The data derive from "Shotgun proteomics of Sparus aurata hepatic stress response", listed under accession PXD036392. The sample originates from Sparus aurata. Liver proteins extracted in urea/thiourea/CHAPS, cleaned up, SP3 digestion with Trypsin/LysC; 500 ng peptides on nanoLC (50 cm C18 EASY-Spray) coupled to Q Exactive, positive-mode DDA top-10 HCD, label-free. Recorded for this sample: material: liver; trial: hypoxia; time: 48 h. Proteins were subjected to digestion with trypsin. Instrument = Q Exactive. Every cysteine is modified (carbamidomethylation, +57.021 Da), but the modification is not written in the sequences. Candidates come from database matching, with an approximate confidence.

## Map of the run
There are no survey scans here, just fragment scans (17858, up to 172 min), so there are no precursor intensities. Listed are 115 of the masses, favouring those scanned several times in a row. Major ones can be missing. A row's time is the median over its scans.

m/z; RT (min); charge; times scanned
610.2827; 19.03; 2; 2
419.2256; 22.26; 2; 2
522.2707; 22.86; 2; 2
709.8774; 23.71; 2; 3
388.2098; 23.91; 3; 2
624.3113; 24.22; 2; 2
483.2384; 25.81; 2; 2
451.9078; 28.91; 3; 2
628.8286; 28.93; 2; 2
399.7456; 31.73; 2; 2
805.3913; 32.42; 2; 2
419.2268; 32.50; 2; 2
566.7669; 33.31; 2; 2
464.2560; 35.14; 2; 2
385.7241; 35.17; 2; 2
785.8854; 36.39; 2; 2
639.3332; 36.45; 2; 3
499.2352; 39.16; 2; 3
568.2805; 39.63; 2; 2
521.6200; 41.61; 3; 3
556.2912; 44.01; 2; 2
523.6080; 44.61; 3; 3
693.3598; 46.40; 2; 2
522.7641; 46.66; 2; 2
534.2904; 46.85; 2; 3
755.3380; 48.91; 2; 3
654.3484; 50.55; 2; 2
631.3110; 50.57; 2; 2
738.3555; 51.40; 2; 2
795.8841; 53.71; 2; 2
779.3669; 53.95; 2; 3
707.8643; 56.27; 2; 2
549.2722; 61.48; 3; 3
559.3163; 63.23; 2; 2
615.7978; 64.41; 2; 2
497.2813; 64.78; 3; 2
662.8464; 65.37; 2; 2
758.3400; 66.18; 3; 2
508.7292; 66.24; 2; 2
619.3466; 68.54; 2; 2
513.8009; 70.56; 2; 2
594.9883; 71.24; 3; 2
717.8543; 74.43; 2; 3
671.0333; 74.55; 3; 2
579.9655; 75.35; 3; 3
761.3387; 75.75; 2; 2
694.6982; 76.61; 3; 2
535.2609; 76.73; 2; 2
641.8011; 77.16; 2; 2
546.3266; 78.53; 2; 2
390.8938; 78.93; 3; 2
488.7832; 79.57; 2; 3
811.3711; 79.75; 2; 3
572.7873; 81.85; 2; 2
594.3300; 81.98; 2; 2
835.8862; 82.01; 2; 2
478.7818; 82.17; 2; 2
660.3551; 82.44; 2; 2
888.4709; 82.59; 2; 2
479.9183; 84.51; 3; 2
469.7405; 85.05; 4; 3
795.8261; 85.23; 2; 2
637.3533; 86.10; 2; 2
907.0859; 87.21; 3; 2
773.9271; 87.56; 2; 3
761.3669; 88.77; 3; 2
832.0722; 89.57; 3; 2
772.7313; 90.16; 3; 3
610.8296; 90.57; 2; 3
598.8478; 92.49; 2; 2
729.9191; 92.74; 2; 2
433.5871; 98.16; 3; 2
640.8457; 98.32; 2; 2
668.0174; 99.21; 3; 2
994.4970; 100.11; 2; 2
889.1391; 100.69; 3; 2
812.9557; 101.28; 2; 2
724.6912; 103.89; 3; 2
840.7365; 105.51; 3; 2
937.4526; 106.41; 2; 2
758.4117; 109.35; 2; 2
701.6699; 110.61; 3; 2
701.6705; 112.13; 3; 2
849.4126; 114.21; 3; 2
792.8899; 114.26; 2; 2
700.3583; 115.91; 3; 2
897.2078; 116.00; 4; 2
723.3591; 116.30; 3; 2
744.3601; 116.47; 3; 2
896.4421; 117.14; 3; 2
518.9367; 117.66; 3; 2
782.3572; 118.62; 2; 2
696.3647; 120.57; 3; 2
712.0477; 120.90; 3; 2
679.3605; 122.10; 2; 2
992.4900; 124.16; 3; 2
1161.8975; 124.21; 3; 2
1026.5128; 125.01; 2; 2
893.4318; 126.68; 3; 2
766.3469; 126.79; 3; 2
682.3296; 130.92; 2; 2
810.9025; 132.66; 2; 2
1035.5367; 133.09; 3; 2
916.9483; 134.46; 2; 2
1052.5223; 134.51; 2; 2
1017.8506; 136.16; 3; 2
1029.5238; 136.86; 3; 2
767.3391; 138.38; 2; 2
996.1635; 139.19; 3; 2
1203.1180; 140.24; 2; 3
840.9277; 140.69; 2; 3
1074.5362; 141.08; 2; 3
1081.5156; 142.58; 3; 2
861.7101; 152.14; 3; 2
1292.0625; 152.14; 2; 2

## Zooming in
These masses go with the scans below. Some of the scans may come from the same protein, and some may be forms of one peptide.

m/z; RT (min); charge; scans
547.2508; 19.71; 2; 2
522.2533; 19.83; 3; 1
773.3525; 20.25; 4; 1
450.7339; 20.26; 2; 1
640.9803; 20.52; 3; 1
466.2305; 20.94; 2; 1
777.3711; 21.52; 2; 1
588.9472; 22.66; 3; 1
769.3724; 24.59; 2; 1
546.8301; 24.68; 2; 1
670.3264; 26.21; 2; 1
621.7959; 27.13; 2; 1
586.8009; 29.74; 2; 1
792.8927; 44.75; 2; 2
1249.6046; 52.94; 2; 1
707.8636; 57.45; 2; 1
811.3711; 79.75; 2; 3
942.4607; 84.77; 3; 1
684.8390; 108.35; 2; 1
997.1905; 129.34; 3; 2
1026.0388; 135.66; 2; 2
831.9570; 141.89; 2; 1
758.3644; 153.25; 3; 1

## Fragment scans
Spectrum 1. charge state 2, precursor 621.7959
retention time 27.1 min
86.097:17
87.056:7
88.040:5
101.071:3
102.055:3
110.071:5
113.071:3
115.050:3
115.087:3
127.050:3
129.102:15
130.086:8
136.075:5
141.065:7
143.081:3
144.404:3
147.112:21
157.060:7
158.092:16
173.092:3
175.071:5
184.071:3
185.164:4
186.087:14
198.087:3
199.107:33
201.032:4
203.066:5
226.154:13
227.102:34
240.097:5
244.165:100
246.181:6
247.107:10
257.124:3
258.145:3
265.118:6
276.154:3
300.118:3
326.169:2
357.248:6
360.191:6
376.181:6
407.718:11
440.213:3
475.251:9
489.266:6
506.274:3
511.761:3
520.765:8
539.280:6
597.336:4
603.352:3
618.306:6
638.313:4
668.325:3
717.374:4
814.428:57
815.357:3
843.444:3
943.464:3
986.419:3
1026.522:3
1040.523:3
Sequences that fit:
- SDPEPVENVEK, 0.99
Source protein: Vesicle amine transport 1 (VAT1, A0A671XSC5)
Fragment matches: 147.112 -> y1, 276.154 -> y2, 489.266 -> y4, 618.306 -> y5, 717.374 -> y6, 814.428 -> y7, 407.718 -> y7(2+), 943.464 -> y8, 1040.523 -> y9, 520.765 -> y9(2+), 203.066 -> b2, 300.118 -> b3, 129.102 -> y1-H2O, 130.086 -> y1-NH3, 258.145 -> y2-H2O, 511.761 -> y9-H2O(2+), 175.071 -> a2, 326.169 -> int. EPV, 440.213 -> int. PVEN, 539.280 -> int. PVENV, 668.325 -> int. PVENVE, 87.056 -> immonium N, 88.040 -> immonium D, 102.055 -> immonium E

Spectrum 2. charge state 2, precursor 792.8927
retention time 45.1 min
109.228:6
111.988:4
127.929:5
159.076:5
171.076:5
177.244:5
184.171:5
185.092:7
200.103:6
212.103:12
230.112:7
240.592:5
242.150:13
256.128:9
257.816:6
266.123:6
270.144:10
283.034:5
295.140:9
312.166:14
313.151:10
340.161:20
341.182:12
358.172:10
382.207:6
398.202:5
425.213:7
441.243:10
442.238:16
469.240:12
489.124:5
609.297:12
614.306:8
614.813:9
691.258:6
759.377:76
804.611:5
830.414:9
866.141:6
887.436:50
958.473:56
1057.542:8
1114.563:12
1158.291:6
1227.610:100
Sequences that fit:
- GAAGTP(ox)GVAGAP(ox)GFP(ox)GPR, 0.70
Source protein: Collagen, type I, alpha 2 (COL1A2, A0A671TPX8), if the peptide is right
Fragment matches: 442.238 -> y4, 759.377 -> y7, 830.414 -> y8, 887.436 -> y9, 958.473 -> y10, 1057.542 -> y11, 1114.563 -> y12, 1227.610 -> y13, 614.306 -> y13(2+), 200.103 -> b3, 358.172 -> b5, 312.166 -> y3-NH3, 425.213 -> y4-NH3, 340.161 -> b5-H2O, 609.297 -> b8-H2O, 159.076 -> int. GT, 171.076 -> int. P(ox)G, 185.092 -> int. AP(ox), 212.103 -> int. AGT-H2O, 230.112 -> int. AGT, 270.144 -> int. P(ox)GV, 313.151 -> int. AGAP(ox), 341.182 -> int. P(ox)GVA, 398.202 -> int. P(ox)GVAG, 469.240 -> int. P(ox)GVAGA, 614.813 -> y13(2+) isotope

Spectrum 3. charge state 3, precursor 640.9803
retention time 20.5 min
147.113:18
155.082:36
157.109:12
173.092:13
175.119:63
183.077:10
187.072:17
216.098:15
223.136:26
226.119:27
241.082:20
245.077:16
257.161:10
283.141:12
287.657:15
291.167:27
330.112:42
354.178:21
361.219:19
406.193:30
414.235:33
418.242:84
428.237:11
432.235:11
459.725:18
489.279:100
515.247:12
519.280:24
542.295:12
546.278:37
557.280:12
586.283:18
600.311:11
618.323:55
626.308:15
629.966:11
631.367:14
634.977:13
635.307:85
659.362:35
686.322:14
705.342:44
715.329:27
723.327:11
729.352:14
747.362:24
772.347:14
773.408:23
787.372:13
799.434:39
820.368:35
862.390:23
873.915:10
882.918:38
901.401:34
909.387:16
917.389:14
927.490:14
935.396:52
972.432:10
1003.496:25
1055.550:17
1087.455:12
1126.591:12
Sequences that fit:
- RFQNINTENTEENRR, 0.99
Source protein: Fructose-bisphosphate aldolase (ALDOA, A0A671VEZ0)
Fragment matches: 175.119 -> y1, 223.136 -> y3(2+), 287.657 -> y4(2+), 459.725 -> y7(2+), 882.918 -> y14(2+), 432.235 -> b3, 546.278 -> b4, 659.362 -> b5, 773.408 -> b6, 1003.496 -> b8, 873.915 -> b14(2+), 157.109 -> y1-H2O, 428.237 -> y3-NH3, 557.280 -> y4-NH3, 686.322 -> y5-NH3, 787.372 -> y6-NH3, 631.367 -> a5, 634.977 -> p-H2O(3+), 635.307 -> p-NH3(3+)

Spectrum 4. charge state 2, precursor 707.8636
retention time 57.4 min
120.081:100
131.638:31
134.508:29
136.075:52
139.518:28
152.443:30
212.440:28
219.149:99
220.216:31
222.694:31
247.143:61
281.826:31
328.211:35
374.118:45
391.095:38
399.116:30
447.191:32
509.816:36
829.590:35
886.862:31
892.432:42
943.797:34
Sequences that fit:
- VFIYSSGSVEAQK, 0.60
Source protein: Enolase-phosphatase E1 (ENOPH1, A0A671WKJ3), if the peptide is right
Fragment matches: 892.432 -> y9, 247.143 -> b2, 219.149 -> a2, 120.081 -> immonium F, 136.075 -> immonium Y

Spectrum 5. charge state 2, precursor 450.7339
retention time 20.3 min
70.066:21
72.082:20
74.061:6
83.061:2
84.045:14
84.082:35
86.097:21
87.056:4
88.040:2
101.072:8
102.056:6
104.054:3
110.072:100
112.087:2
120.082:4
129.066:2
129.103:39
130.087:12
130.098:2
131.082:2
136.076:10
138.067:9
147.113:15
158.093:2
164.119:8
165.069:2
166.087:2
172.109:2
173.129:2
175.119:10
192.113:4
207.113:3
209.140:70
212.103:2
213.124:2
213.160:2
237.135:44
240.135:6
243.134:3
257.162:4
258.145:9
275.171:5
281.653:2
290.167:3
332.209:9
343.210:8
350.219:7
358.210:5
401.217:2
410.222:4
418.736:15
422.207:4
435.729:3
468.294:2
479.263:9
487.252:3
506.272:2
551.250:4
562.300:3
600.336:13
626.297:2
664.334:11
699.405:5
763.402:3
Sequences that fit:
- HVLEM(ox)QK, 0.99
Source protein: Betaine homocysteine methyltransferase (BHMT, Q1KMD2)
Fragment matches: 147.113 -> y1, 275.171 -> y2, 422.207 -> y3, 551.250 -> y4, 664.334 -> y5, 763.402 -> y6, 237.135 -> b2, 350.219 -> b3, 479.263 -> b4, 240.135 -> b4(2+), 626.297 -> b5, 129.103 -> y1-H2O, 130.087 -> y1-NH3, 257.162 -> y2-H2O, 258.145 -> y2-NH3, 358.210 -> y3-CH4SO, 487.252 -> y4-CH4SO, 600.336 -> y5-CH4SO, 699.405 -> y6-CH4SO, 332.209 -> b3-H2O, 562.300 -> b5-CH4SO, 209.140 -> a2, 418.736 -> p-CH4SO(2+), 213.160 -> int. VL, 243.134 -> int. LE, 72.082 -> immonium V, 84.045 -> immonium E-H2O, 84.082 -> immonium K-NH3, 86.097 -> immonium L/I, 101.072 -> immonium Q, 102.056 -> immonium E, 104.054 -> immonium M, 110.072 -> immonium H

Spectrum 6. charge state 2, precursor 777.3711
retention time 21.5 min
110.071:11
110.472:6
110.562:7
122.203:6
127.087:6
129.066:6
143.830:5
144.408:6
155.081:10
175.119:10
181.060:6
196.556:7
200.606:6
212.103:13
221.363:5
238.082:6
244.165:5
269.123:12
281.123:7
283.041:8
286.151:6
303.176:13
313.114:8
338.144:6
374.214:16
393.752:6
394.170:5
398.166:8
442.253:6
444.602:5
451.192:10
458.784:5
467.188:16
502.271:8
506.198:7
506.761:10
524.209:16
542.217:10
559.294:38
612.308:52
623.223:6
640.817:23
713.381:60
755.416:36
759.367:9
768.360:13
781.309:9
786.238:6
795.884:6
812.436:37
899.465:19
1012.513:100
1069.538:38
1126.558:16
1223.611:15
Sequences that fit:
- GESGPGGP(ox)SGPVGQAGAR, 0.90
Source protein: Collagen, type I, alpha 2 (COL1A2, A0A671TPX8)
Fragment matches: 175.119 -> y1, 303.176 -> y3, 374.214 -> y4, 502.271 -> y5, 559.294 -> y6, 755.416 -> y8, 812.436 -> y9, 899.465 -> y10, 1012.513 -> y11, 506.761 -> y11(2+), 1069.538 -> y12, 1126.558 -> y13, 1223.611 -> y14, 612.308 -> y14(2+), 640.817 -> y15(2+), 542.217 -> b7, 286.151 -> y3-NH3, 313.114 -> b4-H2O, 467.188 -> b6-H2O, 524.209 -> b7-H2O, 781.309 -> b10-H2O, 768.360 -> p-H2O(2+), 127.087 -> int. GP-CO, 129.066 -> int. AG, 155.081 -> int. GP, 212.103 -> int. GPG, 269.123 -> int. GPGG

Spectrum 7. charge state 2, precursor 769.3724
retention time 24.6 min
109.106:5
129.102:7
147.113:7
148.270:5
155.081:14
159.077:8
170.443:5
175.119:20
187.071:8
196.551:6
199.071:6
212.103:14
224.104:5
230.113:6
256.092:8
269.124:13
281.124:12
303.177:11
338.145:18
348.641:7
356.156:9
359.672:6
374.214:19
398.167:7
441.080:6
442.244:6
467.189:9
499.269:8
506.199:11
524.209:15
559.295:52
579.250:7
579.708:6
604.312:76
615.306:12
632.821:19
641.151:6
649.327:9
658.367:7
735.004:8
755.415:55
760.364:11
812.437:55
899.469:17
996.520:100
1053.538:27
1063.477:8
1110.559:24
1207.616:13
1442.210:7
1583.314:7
Against scan 6, the neutral mass is about 16.00 Da lighter. Shared peaks include scan 6's y1, y3, y4, y6, y8, y9 and y10. Shifted by that mass, divided by the ion's charge: scan 6's y11 to 996.520, y12 to 1053.538, y13 to 1110.559, y14 to 1207.616, y14(2+) to 604.312.
Sequences that fit:
- GESGPGGPSGPVGQAGAR, 0.99
Source protein: Collagen, type I, alpha 2 (COL1A2, A0A671TPX8)
Fragment matches: 175.119 -> y1, 303.177 -> y3, 374.214 -> y4, 559.295 -> y6, 658.367 -> y7, 755.415 -> y8, 812.437 -> y9, 899.469 -> y10, 996.520 -> y11, 1053.538 -> y12, 1110.559 -> y13, 1207.616 -> y14, 604.312 -> y14(2+), 632.821 -> y15(2+), 187.071 -> b2, 256.092 -> b3-H2O, 467.189 -> b6-H2O, 524.209 -> b7-H2O, 159.077 -> a2, 760.364 -> p-H2O(2+), 155.081 -> int. GP, 212.103 -> int. GPG, 269.124 -> int. GPGG

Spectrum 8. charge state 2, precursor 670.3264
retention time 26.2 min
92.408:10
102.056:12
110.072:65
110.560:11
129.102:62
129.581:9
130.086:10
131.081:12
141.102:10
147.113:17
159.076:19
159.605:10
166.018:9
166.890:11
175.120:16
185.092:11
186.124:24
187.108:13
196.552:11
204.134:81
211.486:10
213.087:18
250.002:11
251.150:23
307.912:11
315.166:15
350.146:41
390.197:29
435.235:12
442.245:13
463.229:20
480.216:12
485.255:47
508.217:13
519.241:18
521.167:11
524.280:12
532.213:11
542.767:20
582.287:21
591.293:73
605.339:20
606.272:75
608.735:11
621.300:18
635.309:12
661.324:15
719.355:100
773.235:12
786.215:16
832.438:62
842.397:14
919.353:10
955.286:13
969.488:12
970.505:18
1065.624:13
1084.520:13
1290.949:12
Sequences that fit:
- ASPDHIISEGEGK, 0.99
Source protein: Sulfurtransferase (TST, A0A671WJ80)
Fragment matches: 147.113 -> y1, 204.134 -> y2, 390.197 -> y4, 519.241 -> y5, 606.272 -> y6, 719.355 -> y7, 832.438 -> y8, 485.255 -> y9(2+), 1084.520 -> y10, 542.767 -> y10(2+), 591.293 -> y11(2+), 159.076 -> b2, 508.217 -> b5, 621.300 -> b6, 129.102 -> y1-H2O, 130.086 -> y1-NH3, 186.124 -> y2-H2O, 187.108 -> y2-NH3, 315.166 -> y3-H2O, 582.287 -> y11-H2O(2+), 131.081 -> a2, 480.216 -> a5, 661.324 -> p-H2O(2+), 185.092 -> int. SP, 213.087 -> int. PD, 251.150 -> int. HI, 350.146 -> int. PDH, 463.229 -> int. PDHI, 102.056 -> immonium E, 110.072 -> immonium H

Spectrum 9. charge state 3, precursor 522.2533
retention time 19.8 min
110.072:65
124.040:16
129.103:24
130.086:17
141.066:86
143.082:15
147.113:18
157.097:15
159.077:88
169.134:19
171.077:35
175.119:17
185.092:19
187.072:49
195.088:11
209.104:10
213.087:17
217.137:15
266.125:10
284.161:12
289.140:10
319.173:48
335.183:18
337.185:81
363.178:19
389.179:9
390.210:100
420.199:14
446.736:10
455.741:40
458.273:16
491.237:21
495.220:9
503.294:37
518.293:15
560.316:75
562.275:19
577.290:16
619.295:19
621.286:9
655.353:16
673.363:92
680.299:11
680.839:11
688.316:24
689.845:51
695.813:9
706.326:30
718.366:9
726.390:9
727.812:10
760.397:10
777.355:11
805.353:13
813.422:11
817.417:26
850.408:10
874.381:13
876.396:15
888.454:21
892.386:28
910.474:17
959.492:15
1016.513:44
Sequences that fit:
- GEPGAHGAAGSP(ox)GLAGSR, 0.75
Source protein: Collagen, type I, alpha 2 (COL1A2, A0A671TPX8), if the peptide is right
Fragment matches: 175.119 -> y1, 319.173 -> y3, 390.210 -> y4, 503.294 -> y5, 560.316 -> y6, 673.363 -> y7, 337.185 -> y7(2+), 760.397 -> y8, 817.417 -> y9, 888.454 -> y10, 959.492 -> y11, 1016.513 -> y12, 577.290 -> y13(2+), 689.845 -> y16(2+), 187.072 -> b2, 805.353 -> b10, 892.386 -> b11, 655.353 -> y7-H2O, 680.839 -> y16-H2O(2+), 874.381 -> b11-H2O, 159.077 -> a2, 143.082 -> int. AA, 171.077 -> int. P(ox)G, 195.088 -> int. HG, 209.104 -> int. AH, 266.125 -> int. GAH, 284.161 -> int. P(ox)GL, 363.178 -> int. PGAH, 420.199 -> int. PGAHG, 491.237 -> int. PGAHGA, 110.072 -> immonium H

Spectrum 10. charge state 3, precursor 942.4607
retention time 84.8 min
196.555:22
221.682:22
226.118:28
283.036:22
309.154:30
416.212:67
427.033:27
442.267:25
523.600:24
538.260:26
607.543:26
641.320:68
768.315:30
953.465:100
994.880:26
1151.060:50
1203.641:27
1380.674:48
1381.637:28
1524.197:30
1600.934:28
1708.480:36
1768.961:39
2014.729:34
Sequences that fit:
- VTELSQLTANQEMPQTTPGSAPQPGDK, 0.60
Source protein: Pre-B-cell leukemia homeobox interacting protein 1a (pbxip1a, A0A671UNS6), if the peptide is right
Fragment matches: 416.212 -> y4, 641.320 -> y6, 953.465 -> y10, 1380.674 -> y14, 442.267 -> int. LSQL, 538.260 -> int. PGSAPQ

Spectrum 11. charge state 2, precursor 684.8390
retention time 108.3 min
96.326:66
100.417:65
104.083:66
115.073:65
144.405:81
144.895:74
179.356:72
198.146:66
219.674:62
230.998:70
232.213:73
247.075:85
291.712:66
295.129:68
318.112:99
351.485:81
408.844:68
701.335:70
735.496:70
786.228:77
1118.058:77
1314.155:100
Sequences that fit:
- MDAIYGTLEDLK, 0.60
Source protein: Succinate dehydrogenase [ubiquinone] flavoprotein subunit, mitochondrial (SDHA, A0A0F6MX15), if the peptide is right
Fragment matches: 247.075 -> b2, 318.112 -> b3

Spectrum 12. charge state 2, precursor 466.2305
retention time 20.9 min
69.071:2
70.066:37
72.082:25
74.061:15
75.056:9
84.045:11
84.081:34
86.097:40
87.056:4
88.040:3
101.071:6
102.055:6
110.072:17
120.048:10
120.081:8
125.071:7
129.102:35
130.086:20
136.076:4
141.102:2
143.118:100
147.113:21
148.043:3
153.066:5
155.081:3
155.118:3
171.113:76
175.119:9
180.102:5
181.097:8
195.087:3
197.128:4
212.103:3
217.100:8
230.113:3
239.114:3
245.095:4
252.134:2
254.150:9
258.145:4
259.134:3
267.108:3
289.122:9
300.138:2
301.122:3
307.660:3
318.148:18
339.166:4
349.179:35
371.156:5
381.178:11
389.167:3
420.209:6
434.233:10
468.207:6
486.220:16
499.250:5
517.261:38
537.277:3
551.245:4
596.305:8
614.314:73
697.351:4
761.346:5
Sequences that fit:
- GIM(ox)PPGSEK, 0.99
Source protein: Betaine homocysteine methyltransferase (BHMT, Q1KMD2)
Fragment matches: 147.113 -> y1, 420.209 -> y4, 517.261 -> y5, 259.134 -> y5(2+), 614.314 -> y6, 307.660 -> y6(2+), 761.346 -> y7, 381.178 -> y7(2+), 171.113 -> b2, 318.148 -> b3, 129.102 -> y1-H2O, 130.086 -> y1-NH3, 258.145 -> y2-H2O, 499.250 -> y5-H2O, 596.305 -> y6-H2O, 697.351 -> y7-CH4SO, 349.179 -> y7-CH4SO(2+), 254.150 -> b3-CH4SO, 300.138 -> b3-H2O, 143.118 -> a2, 434.233 -> p-CH4SO(2+), 155.081 -> int. PG, 217.100 -> int. M(ox)P-CO, 245.095 -> int. M(ox)P, 252.134 -> int. PPG, 339.166 -> int. PPGS, 371.156 -> int. PGSE, 468.207 -> int. PPGSE, 70.066 -> immonium P, 84.045 -> immonium E-H2O, 84.081 -> immonium K-NH3, 86.097 -> immonium L/I, 102.055 -> immonium E

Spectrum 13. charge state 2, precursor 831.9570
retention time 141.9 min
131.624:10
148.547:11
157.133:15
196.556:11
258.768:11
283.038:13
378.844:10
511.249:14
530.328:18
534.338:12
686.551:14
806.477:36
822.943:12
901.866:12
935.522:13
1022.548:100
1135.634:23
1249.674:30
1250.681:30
Sequences that fit:
- IATQNLSEYLELLR, 0.90
Source protein: Transmembrane protein 214 (TMEM214, A0A671U0S2)
Fragment matches: 530.328 -> y4, 806.477 -> y6, 935.522 -> y7, 1022.548 -> y8, 1135.634 -> y9, 1249.674 -> y10, 511.249 -> b5-NH3, 157.133 -> a2, 822.943 -> p-H2O(2+), 1250.681 -> y10 isotope

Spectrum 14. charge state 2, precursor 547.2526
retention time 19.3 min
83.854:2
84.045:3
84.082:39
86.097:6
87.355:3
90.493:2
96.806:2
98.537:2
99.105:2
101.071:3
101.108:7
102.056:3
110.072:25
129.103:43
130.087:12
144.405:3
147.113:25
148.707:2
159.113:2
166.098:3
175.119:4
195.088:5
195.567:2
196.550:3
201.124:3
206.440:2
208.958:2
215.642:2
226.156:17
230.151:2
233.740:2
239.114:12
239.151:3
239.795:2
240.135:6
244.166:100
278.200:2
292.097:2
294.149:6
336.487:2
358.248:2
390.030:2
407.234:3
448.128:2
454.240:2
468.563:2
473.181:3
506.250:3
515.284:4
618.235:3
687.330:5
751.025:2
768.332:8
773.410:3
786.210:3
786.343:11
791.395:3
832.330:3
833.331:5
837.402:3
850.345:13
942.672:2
Sequences that fit:
- HTM(ox)SYVDPK, 0.95
Source protein: Succinate dehydrogenase [ubiquinone] flavoprotein subunit, mitochondrial (SDHA, A0A0F6MX15)
Fragment matches: 147.113 -> y1, 244.166 -> y2, 239.114 -> b2, 473.181 -> b4, 850.345 -> b7, 129.103 -> y1-H2O, 130.087 -> y1-NH3, 226.156 -> y2-H2O, 791.395 -> y7-CH4SO, 618.235 -> b5-H2O, 786.343 -> b7-CH4SO, 832.330 -> b7-H2O, 84.082 -> immonium K-NH3, 101.108 -> immonium K, 110.072 -> immonium H

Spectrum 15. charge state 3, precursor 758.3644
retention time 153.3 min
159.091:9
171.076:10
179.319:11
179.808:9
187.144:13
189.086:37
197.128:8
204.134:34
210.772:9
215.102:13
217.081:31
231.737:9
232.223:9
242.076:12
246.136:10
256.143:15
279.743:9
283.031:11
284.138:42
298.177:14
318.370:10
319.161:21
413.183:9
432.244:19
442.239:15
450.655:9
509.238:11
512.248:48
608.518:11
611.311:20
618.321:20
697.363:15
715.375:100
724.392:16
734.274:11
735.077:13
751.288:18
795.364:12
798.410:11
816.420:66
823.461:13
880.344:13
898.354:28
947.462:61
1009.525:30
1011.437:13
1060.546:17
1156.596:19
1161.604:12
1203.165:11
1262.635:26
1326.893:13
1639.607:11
Sequences that fit:
- DTN(deam)GSQFFITTIMTPWLDGK, 0.90
Source protein: Peptidyl-prolyl cis-trans isomerase (PPIB, A0A671WUB1)
Fragment matches: 204.134 -> y2, 319.161 -> y3, 432.244 -> y4, 618.321 -> y5, 715.375 -> y6, 816.420 -> y7, 947.462 -> y8, 1060.546 -> y9, 1262.635 -> y11, 217.081 -> b2, 751.288 -> b7, 898.354 -> b8, 1011.437 -> b9, 697.363 -> y6-H2O, 798.410 -> y7-H2O, 880.344 -> b8-H2O, 189.086 -> a2, 256.143 -> int. PW-CO, 284.138 -> int. PW, 512.248 -> int. PWLD, 159.091 -> immonium W

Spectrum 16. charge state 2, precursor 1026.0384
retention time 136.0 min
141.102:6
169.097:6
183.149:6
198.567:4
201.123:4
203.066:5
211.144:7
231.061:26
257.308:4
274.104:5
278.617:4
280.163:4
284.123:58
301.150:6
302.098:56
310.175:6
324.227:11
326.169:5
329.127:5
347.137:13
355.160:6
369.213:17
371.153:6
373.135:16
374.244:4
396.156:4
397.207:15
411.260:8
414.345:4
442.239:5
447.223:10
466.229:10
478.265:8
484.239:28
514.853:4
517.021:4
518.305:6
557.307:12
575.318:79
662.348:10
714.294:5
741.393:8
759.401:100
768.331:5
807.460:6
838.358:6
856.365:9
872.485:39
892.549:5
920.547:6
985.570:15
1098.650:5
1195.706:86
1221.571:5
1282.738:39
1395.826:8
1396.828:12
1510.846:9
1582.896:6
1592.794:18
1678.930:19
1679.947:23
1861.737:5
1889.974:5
Sequences that fit:
- DDAAPADLSPILLPSPPAYK, 0.99
Source protein: Transketolase (TKTL2, A0A671UQV0)
Fragment matches: 310.175 -> y2, 478.265 -> y4, 575.318 -> y5, 662.348 -> y6, 759.401 -> y7, 872.485 -> y8, 985.570 -> y9, 1098.650 -> y10, 1195.706 -> y11, 1282.738 -> y12, 1395.826 -> y13, 1510.846 -> y14, 1678.930 -> y16, 231.061 -> b2, 302.098 -> b3, 373.135 -> b4, 856.365 -> b9, 741.393 -> y7-H2O, 838.358 -> b9-H2O, 203.066 -> a2, 274.104 -> a3, 141.102 -> int. AP-CO, 169.097 -> int. AP, 183.149 -> int. PI-CO, 201.123 -> int. LS, 211.144 -> int. PI, 284.123 -> int. PAD, 324.227 -> int. PIL, 355.160 -> int. DAAP, 397.207 -> int. PADL, 411.260 -> int. LSPI, 484.239 -> int. PADLS, 1396.828 -> y13 isotope, 1679.947 -> y16 isotope

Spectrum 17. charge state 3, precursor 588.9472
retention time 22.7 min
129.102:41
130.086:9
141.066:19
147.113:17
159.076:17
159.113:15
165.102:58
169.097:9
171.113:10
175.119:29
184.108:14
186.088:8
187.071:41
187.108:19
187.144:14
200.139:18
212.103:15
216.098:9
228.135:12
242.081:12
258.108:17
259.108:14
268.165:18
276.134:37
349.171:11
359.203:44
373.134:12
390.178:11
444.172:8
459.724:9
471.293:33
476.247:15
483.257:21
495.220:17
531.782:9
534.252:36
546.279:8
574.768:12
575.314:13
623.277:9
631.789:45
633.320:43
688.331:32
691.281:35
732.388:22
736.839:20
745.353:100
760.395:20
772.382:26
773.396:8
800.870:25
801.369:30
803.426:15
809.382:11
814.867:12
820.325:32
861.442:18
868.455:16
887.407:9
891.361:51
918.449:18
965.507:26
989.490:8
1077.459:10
Compared with scan 3, the neutral mass is about 156.10 Da lighter. The peaks in common include scan 3's y1 and y7(2+). Moved by the same mass: that scan's b3 to 276.134 (b2 here), b4 to 390.178 (b3 here).
Sequences that fit:
- FQNINTENTEENRR, 0.99
Source protein: Fructose-bisphosphate aldolase (ALDOA, A0A671VEZ0)
Fragment matches: 175.119 -> y1, 459.724 -> y7(2+), 574.768 -> y9(2+), 631.789 -> y10(2+), 688.331 -> y11(2+), 745.353 -> y12(2+), 809.382 -> y13(2+), 276.134 -> b2, 390.178 -> b3, 623.277 -> y10-NH3(2+), 736.839 -> y12-NH3(2+), 800.870 -> y13-NH3(2+), 259.108 -> b2-NH3, 373.134 -> int. EEN, 801.369 -> y13-NH3(2+) isotope

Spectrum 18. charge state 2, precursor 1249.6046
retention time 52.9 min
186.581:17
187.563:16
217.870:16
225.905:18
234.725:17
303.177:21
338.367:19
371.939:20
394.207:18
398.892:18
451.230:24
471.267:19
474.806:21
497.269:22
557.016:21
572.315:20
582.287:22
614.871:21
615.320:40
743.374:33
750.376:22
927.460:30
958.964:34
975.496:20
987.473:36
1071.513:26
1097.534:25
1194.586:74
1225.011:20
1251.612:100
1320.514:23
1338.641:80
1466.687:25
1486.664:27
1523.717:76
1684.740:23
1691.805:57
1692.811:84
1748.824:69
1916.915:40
Sequences that fit:
- GELGPAGPAGPAGQSGPP(ox)GPSGASGPAGAR, 0.70
Source protein: Collagen, type I, alpha 2 (COL1A2, A0A671TPX8), if the peptide is right
Fragment matches: 303.177 -> y3, 471.267 -> y5, 615.320 -> y7, 743.374 -> y9, 927.460 -> y11, 1097.534 -> y13, 1194.586 -> y14, 1251.612 -> y15, 1338.641 -> y16, 1466.687 -> y17, 1523.717 -> y18, 1691.805 -> y20, 1748.824 -> y21, 1916.915 -> y23, 958.964 -> y23(2+), 987.473 -> y24(2+), 1071.513 -> y26(2+), 582.287 -> b7, 750.376 -> b9, 975.496 -> b12, 394.207 -> int. PAGPA, 451.230 -> int. PAGPAG, 1692.811 -> y20 isotope

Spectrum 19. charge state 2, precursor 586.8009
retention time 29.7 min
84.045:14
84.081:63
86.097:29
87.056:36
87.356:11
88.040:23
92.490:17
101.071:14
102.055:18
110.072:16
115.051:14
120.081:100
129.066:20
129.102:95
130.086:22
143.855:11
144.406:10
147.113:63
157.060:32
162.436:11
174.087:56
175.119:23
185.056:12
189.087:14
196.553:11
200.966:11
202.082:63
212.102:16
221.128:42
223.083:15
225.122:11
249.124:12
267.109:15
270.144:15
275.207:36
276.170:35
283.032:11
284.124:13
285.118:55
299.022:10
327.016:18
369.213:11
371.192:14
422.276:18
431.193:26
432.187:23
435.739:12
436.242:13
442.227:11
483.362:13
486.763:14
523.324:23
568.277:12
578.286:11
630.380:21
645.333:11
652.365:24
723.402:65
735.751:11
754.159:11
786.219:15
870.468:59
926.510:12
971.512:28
Sequences that fit:
- NSTFAETFKK, 0.99
Source protein: Transketolase (TKTL2, A0A671UQV0)
Fragment matches: 147.113 -> y1, 275.207 -> y2, 422.276 -> y3, 523.324 -> y4, 652.365 -> y5, 723.402 -> y6, 870.468 -> y7, 435.739 -> y7(2+), 971.512 -> y8, 202.082 -> b2, 129.102 -> y1-H2O, 130.086 -> y1-NH3, 185.056 -> b2-NH3, 285.118 -> b3-H2O, 432.187 -> b4-H2O, 87.056 -> a1, 174.087 -> a2, 578.286 -> p-NH3(2+), 189.087 -> int. ST, 221.128 -> int. TF-CO, 249.124 -> int. TF, 276.170 -> int. FK, 84.045 -> immonium E-H2O, 84.081 -> immonium K-NH3, 102.055 -> immonium E, 120.081 -> immonium F, 436.242 -> y7(2+) isotope

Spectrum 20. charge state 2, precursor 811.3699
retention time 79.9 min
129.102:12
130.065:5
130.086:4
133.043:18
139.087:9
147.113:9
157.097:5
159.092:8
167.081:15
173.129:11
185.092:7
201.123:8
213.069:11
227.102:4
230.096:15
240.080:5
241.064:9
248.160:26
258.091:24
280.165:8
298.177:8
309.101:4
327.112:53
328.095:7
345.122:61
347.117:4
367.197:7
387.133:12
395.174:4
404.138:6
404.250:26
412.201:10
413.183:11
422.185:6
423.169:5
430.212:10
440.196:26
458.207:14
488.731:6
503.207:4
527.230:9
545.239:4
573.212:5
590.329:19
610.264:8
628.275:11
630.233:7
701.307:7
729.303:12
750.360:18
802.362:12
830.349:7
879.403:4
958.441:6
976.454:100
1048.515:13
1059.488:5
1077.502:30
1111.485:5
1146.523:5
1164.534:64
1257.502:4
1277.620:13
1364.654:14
Sequences that fit:
- CPSLSTPECWGVTK, 0.99
Source protein: Betaine homocysteine methyltransferase (BHMT, Q1KMD2)
Fragment matches: 147.113 -> y1, 248.160 -> y2, 404.250 -> y4, 590.329 -> y5, 750.360 -> y6, 879.403 -> y7, 976.454 -> y8, 488.731 -> y8(2+), 1077.502 -> y9, 1164.534 -> y10, 1277.620 -> y11, 1364.654 -> y12, 258.091 -> b2, 345.122 -> b3, 458.207 -> b4, 545.239 -> b5, 129.102 -> y1-H2O, 130.086 -> y1-NH3, 958.441 -> y8-H2O, 1059.488 -> y9-H2O, 1146.523 -> y10-H2O, 240.080 -> b2-H2O, 327.112 -> b3-H2O, 440.196 -> b4-H2O, 527.230 -> b5-H2O, 628.275 -> b6-H2O, 1257.502 -> b11-H2O, 133.043 -> a1, 230.096 -> a2, 430.212 -> a4, 802.362 -> p-H2O(2+), 157.097 -> int. GV, 167.081 -> int. PS-H2O, 173.129 -> int. SL-CO, 185.092 -> int. PS, 201.123 -> int. SL, 227.102 -> int. PE, 280.165 -> int. PSL-H2O, 298.177 -> int. PSL, 347.117 -> int. CW, 387.133 -> int. PEC, 404.138 -> int. CWG, 503.207 -> int. CWGV, 573.212 -> int. PECW, 630.233 -> int. PECWG, 729.303 -> int. PECWGV, 159.092 -> immonium W

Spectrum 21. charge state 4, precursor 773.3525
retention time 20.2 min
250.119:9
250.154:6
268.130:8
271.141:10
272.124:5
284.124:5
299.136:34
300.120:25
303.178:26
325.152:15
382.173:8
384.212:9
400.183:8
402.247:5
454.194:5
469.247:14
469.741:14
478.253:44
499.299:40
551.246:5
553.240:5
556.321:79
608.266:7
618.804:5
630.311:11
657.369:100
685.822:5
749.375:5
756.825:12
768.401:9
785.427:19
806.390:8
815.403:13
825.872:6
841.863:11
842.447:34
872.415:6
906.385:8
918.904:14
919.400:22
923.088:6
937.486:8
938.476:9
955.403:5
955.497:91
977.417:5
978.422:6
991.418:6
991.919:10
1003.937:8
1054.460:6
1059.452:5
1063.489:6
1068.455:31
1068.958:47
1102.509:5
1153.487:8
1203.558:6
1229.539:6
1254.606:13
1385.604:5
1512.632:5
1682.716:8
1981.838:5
Sequences that fit:
- GPP(ox)GP(ox)P(ox)GP(ox)PGSQGHTGHAGEP(ox)GEP(ox)GQTGPVGAR, 0.35
- GP(ox)PGP(ox)P(ox)GPP(ox)GSQGHTGHAGEP(ox)GEP(ox)GQTGPVGAR, 0.35
Source protein: Collagen, type I, alpha 2 (COL1A2, A0A671TPX8), if the peptide is right
Fragment matches (first sequence): 303.178 -> y3, 402.247 -> y4, 499.299 -> y5, 250.154 -> y5(2+), 556.321 -> y6, 657.369 -> y7, 785.427 -> y8, 842.447 -> y9, 955.497 -> y10, 478.253 -> y10(2+), 1254.606 -> y13, 268.130 -> b3, 325.152 -> b4, 551.246 -> b6, 608.266 -> b7, 1385.604 -> b15, 825.872 -> b18(2+), 918.904 -> b20(2+), 1003.937 -> b22(2+), 1068.455 -> b23(2+), 1153.487 -> b25(2+), 768.401 -> y8-NH3, 384.212 -> y8-H2O(2+), 937.486 -> y10-H2O, 938.476 -> y10-NH3, 469.247 -> y10-H2O(2+), 469.741 -> y10-NH3(2+), 618.804 -> y13-H2O(2+), 250.119 -> b3-H2O, 1059.452 -> b23-H2O(2+), 284.124 -> int. P(ox)GP(ox), 299.136 -> int. P(ox)GQ, 300.120 -> int. GEP(ox), 400.183 -> int. P(ox)GQT, 454.194 -> int. P(ox)GP(ox)P(ox)G, 919.400 -> b20(2+) isotope, 1068.958 -> b23(2+) isotope

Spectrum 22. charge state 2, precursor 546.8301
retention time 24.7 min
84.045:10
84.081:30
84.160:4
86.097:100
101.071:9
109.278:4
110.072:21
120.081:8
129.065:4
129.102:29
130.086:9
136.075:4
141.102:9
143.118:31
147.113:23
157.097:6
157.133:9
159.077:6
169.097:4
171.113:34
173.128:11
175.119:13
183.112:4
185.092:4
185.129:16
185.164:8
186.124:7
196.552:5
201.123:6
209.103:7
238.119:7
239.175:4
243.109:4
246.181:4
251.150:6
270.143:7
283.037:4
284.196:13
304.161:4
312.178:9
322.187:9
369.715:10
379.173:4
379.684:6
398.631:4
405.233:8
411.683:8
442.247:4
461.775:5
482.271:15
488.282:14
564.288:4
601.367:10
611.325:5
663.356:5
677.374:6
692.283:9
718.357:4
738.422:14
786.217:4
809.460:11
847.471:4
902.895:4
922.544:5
Sequences that fit:
- AVIAHINQVK, 0.99
Source protein: Selenoprotein J (A0A671UJ02)
Fragment matches: 147.113 -> y1, 246.181 -> y2, 488.282 -> y4, 601.367 -> y5, 738.422 -> y6, 369.715 -> y6(2+), 809.460 -> y7, 405.233 -> y7(2+), 922.544 -> y8, 461.775 -> y8(2+), 171.113 -> b2, 284.196 -> b3, 847.471 -> b8, 129.102 -> y1-H2O, 130.086 -> y1-NH3, 143.118 -> a2, 157.133 -> int. IA-CO, 185.129 -> int. IA, 209.103 -> int. AH, 243.109 -> int. NQ, 251.150 -> int. HI, 322.187 -> int. IAH, 84.045 -> immonium Q-NH3, 84.081 -> immonium K-NH3, 86.097 -> immonium L/I, 101.071 -> immonium Q, 110.072 -> immonium H

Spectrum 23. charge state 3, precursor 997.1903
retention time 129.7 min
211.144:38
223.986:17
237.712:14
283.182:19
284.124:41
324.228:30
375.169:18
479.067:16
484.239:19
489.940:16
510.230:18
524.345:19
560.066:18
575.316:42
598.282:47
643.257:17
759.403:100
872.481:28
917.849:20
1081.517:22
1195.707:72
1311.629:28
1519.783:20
Relative to scan 16, the neutral mass is about 938.49 Da heavier. Recurring here: scan 16's y5, y7, y8 and y11. Shifted by that mass: that scan's b4 to 1311.629 (b12 here).
Sequences that fit:
- TLCPELPKDDAAPADLSPILLPSPPAYK, 0.60
Source protein: Transketolase (TKTL2, A0A671UQV0), if the peptide is right
Fragment matches: 575.316 -> y5, 759.403 -> y7, 872.481 -> y8, 1195.707 -> y11, 375.169 -> b3, 1311.629 -> b12, 211.144 -> int. LP, 284.124 -> int. PAD, 324.228 -> int. PIL, 484.239 -> int. PADLS, 598.282 -> int. PKDDAA

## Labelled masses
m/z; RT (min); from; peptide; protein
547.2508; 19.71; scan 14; HTM(ox)SYVDPK; SDHA
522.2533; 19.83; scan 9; GEPGAHGAAGSP(ox)GLAGSR (uncertain); COL1A2, if the peptide is right
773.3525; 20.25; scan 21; GPP(ox)GP(ox)P(ox)GP(ox)PGSQGHTGHAGEP(ox)GEP(ox)GQTGPVGAR (only a guess); COL1A2, if the peptide is right
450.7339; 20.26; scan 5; HVLEM(ox)QK; BHMT
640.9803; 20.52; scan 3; RFQNINTENTEENRR; ALDOA
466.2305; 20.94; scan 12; GIM(ox)PPGSEK; BHMT
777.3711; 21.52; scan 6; GESGPGGP(ox)SGPVGQAGAR; COL1A2
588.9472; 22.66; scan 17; FQNINTENTEENRR; ALDOA
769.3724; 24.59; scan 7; GESGPGGPSGPVGQAGAR; COL1A2
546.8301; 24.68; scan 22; AVIAHINQVK; Selenoprotein J (A0A671UJ02)
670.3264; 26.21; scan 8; ASPDHIISEGEGK; TST
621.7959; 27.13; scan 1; SDPEPVENVEK; VAT1
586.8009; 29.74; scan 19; NSTFAETFKK; TKTL2
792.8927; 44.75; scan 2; GAAGTP(ox)GVAGAP(ox)GFP(ox)GPR (uncertain); COL1A2, if the peptide is right
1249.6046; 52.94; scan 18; GELGPAGPAGPAGQSGPP(ox)GPSGASGPAGAR (uncertain); COL1A2, if the peptide is right
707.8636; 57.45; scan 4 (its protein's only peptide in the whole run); VFIYSSGSVEAQK (uncertain); ENOPH1, if the peptide is right (rests on one peptide)
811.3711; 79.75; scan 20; CPSLSTPECWGVTK; BHMT
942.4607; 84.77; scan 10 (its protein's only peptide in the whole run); VTELSQLTANQEMPQTTPGSAPQPGDK (uncertain); pbxip1a, if the peptide is right (rests on one peptide)
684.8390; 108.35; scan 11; MDAIYGTLEDLK (uncertain); SDHA, if the peptide is right
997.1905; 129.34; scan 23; TLCPELPKDDAAPADLSPILLPSPPAYK (uncertain); TKTL2, if the peptide is right
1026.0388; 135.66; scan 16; DDAAPADLSPILLPSPPAYK; TKTL2
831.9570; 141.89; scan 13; IATQNLSEYLELLR; TMEM214
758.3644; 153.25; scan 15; DTN(deam)GSQFFITTIMTPWLDGK; PPIB

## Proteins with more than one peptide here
- Scans 3 and 17: 2 peptides of Fructose-bisphosphate aldolase (ALDOA, A0A671VEZ0). These scans cover residues 43-57 of its 364 residues.
- Scans 5, 12 and 20: 3 peptides of Betaine homocysteine methyltransferase (BHMT, Q1KMD2). These scans cover residues 312-320, 357-370 and 389-395 of its 401 residues.
- Scans 16 and 19: 2 peptides of Transketolase (TKTL2, A0A671UQV0). These scans cover residues 295-314 and 348-357 of its 626 residues. Scan 23 may belong here too.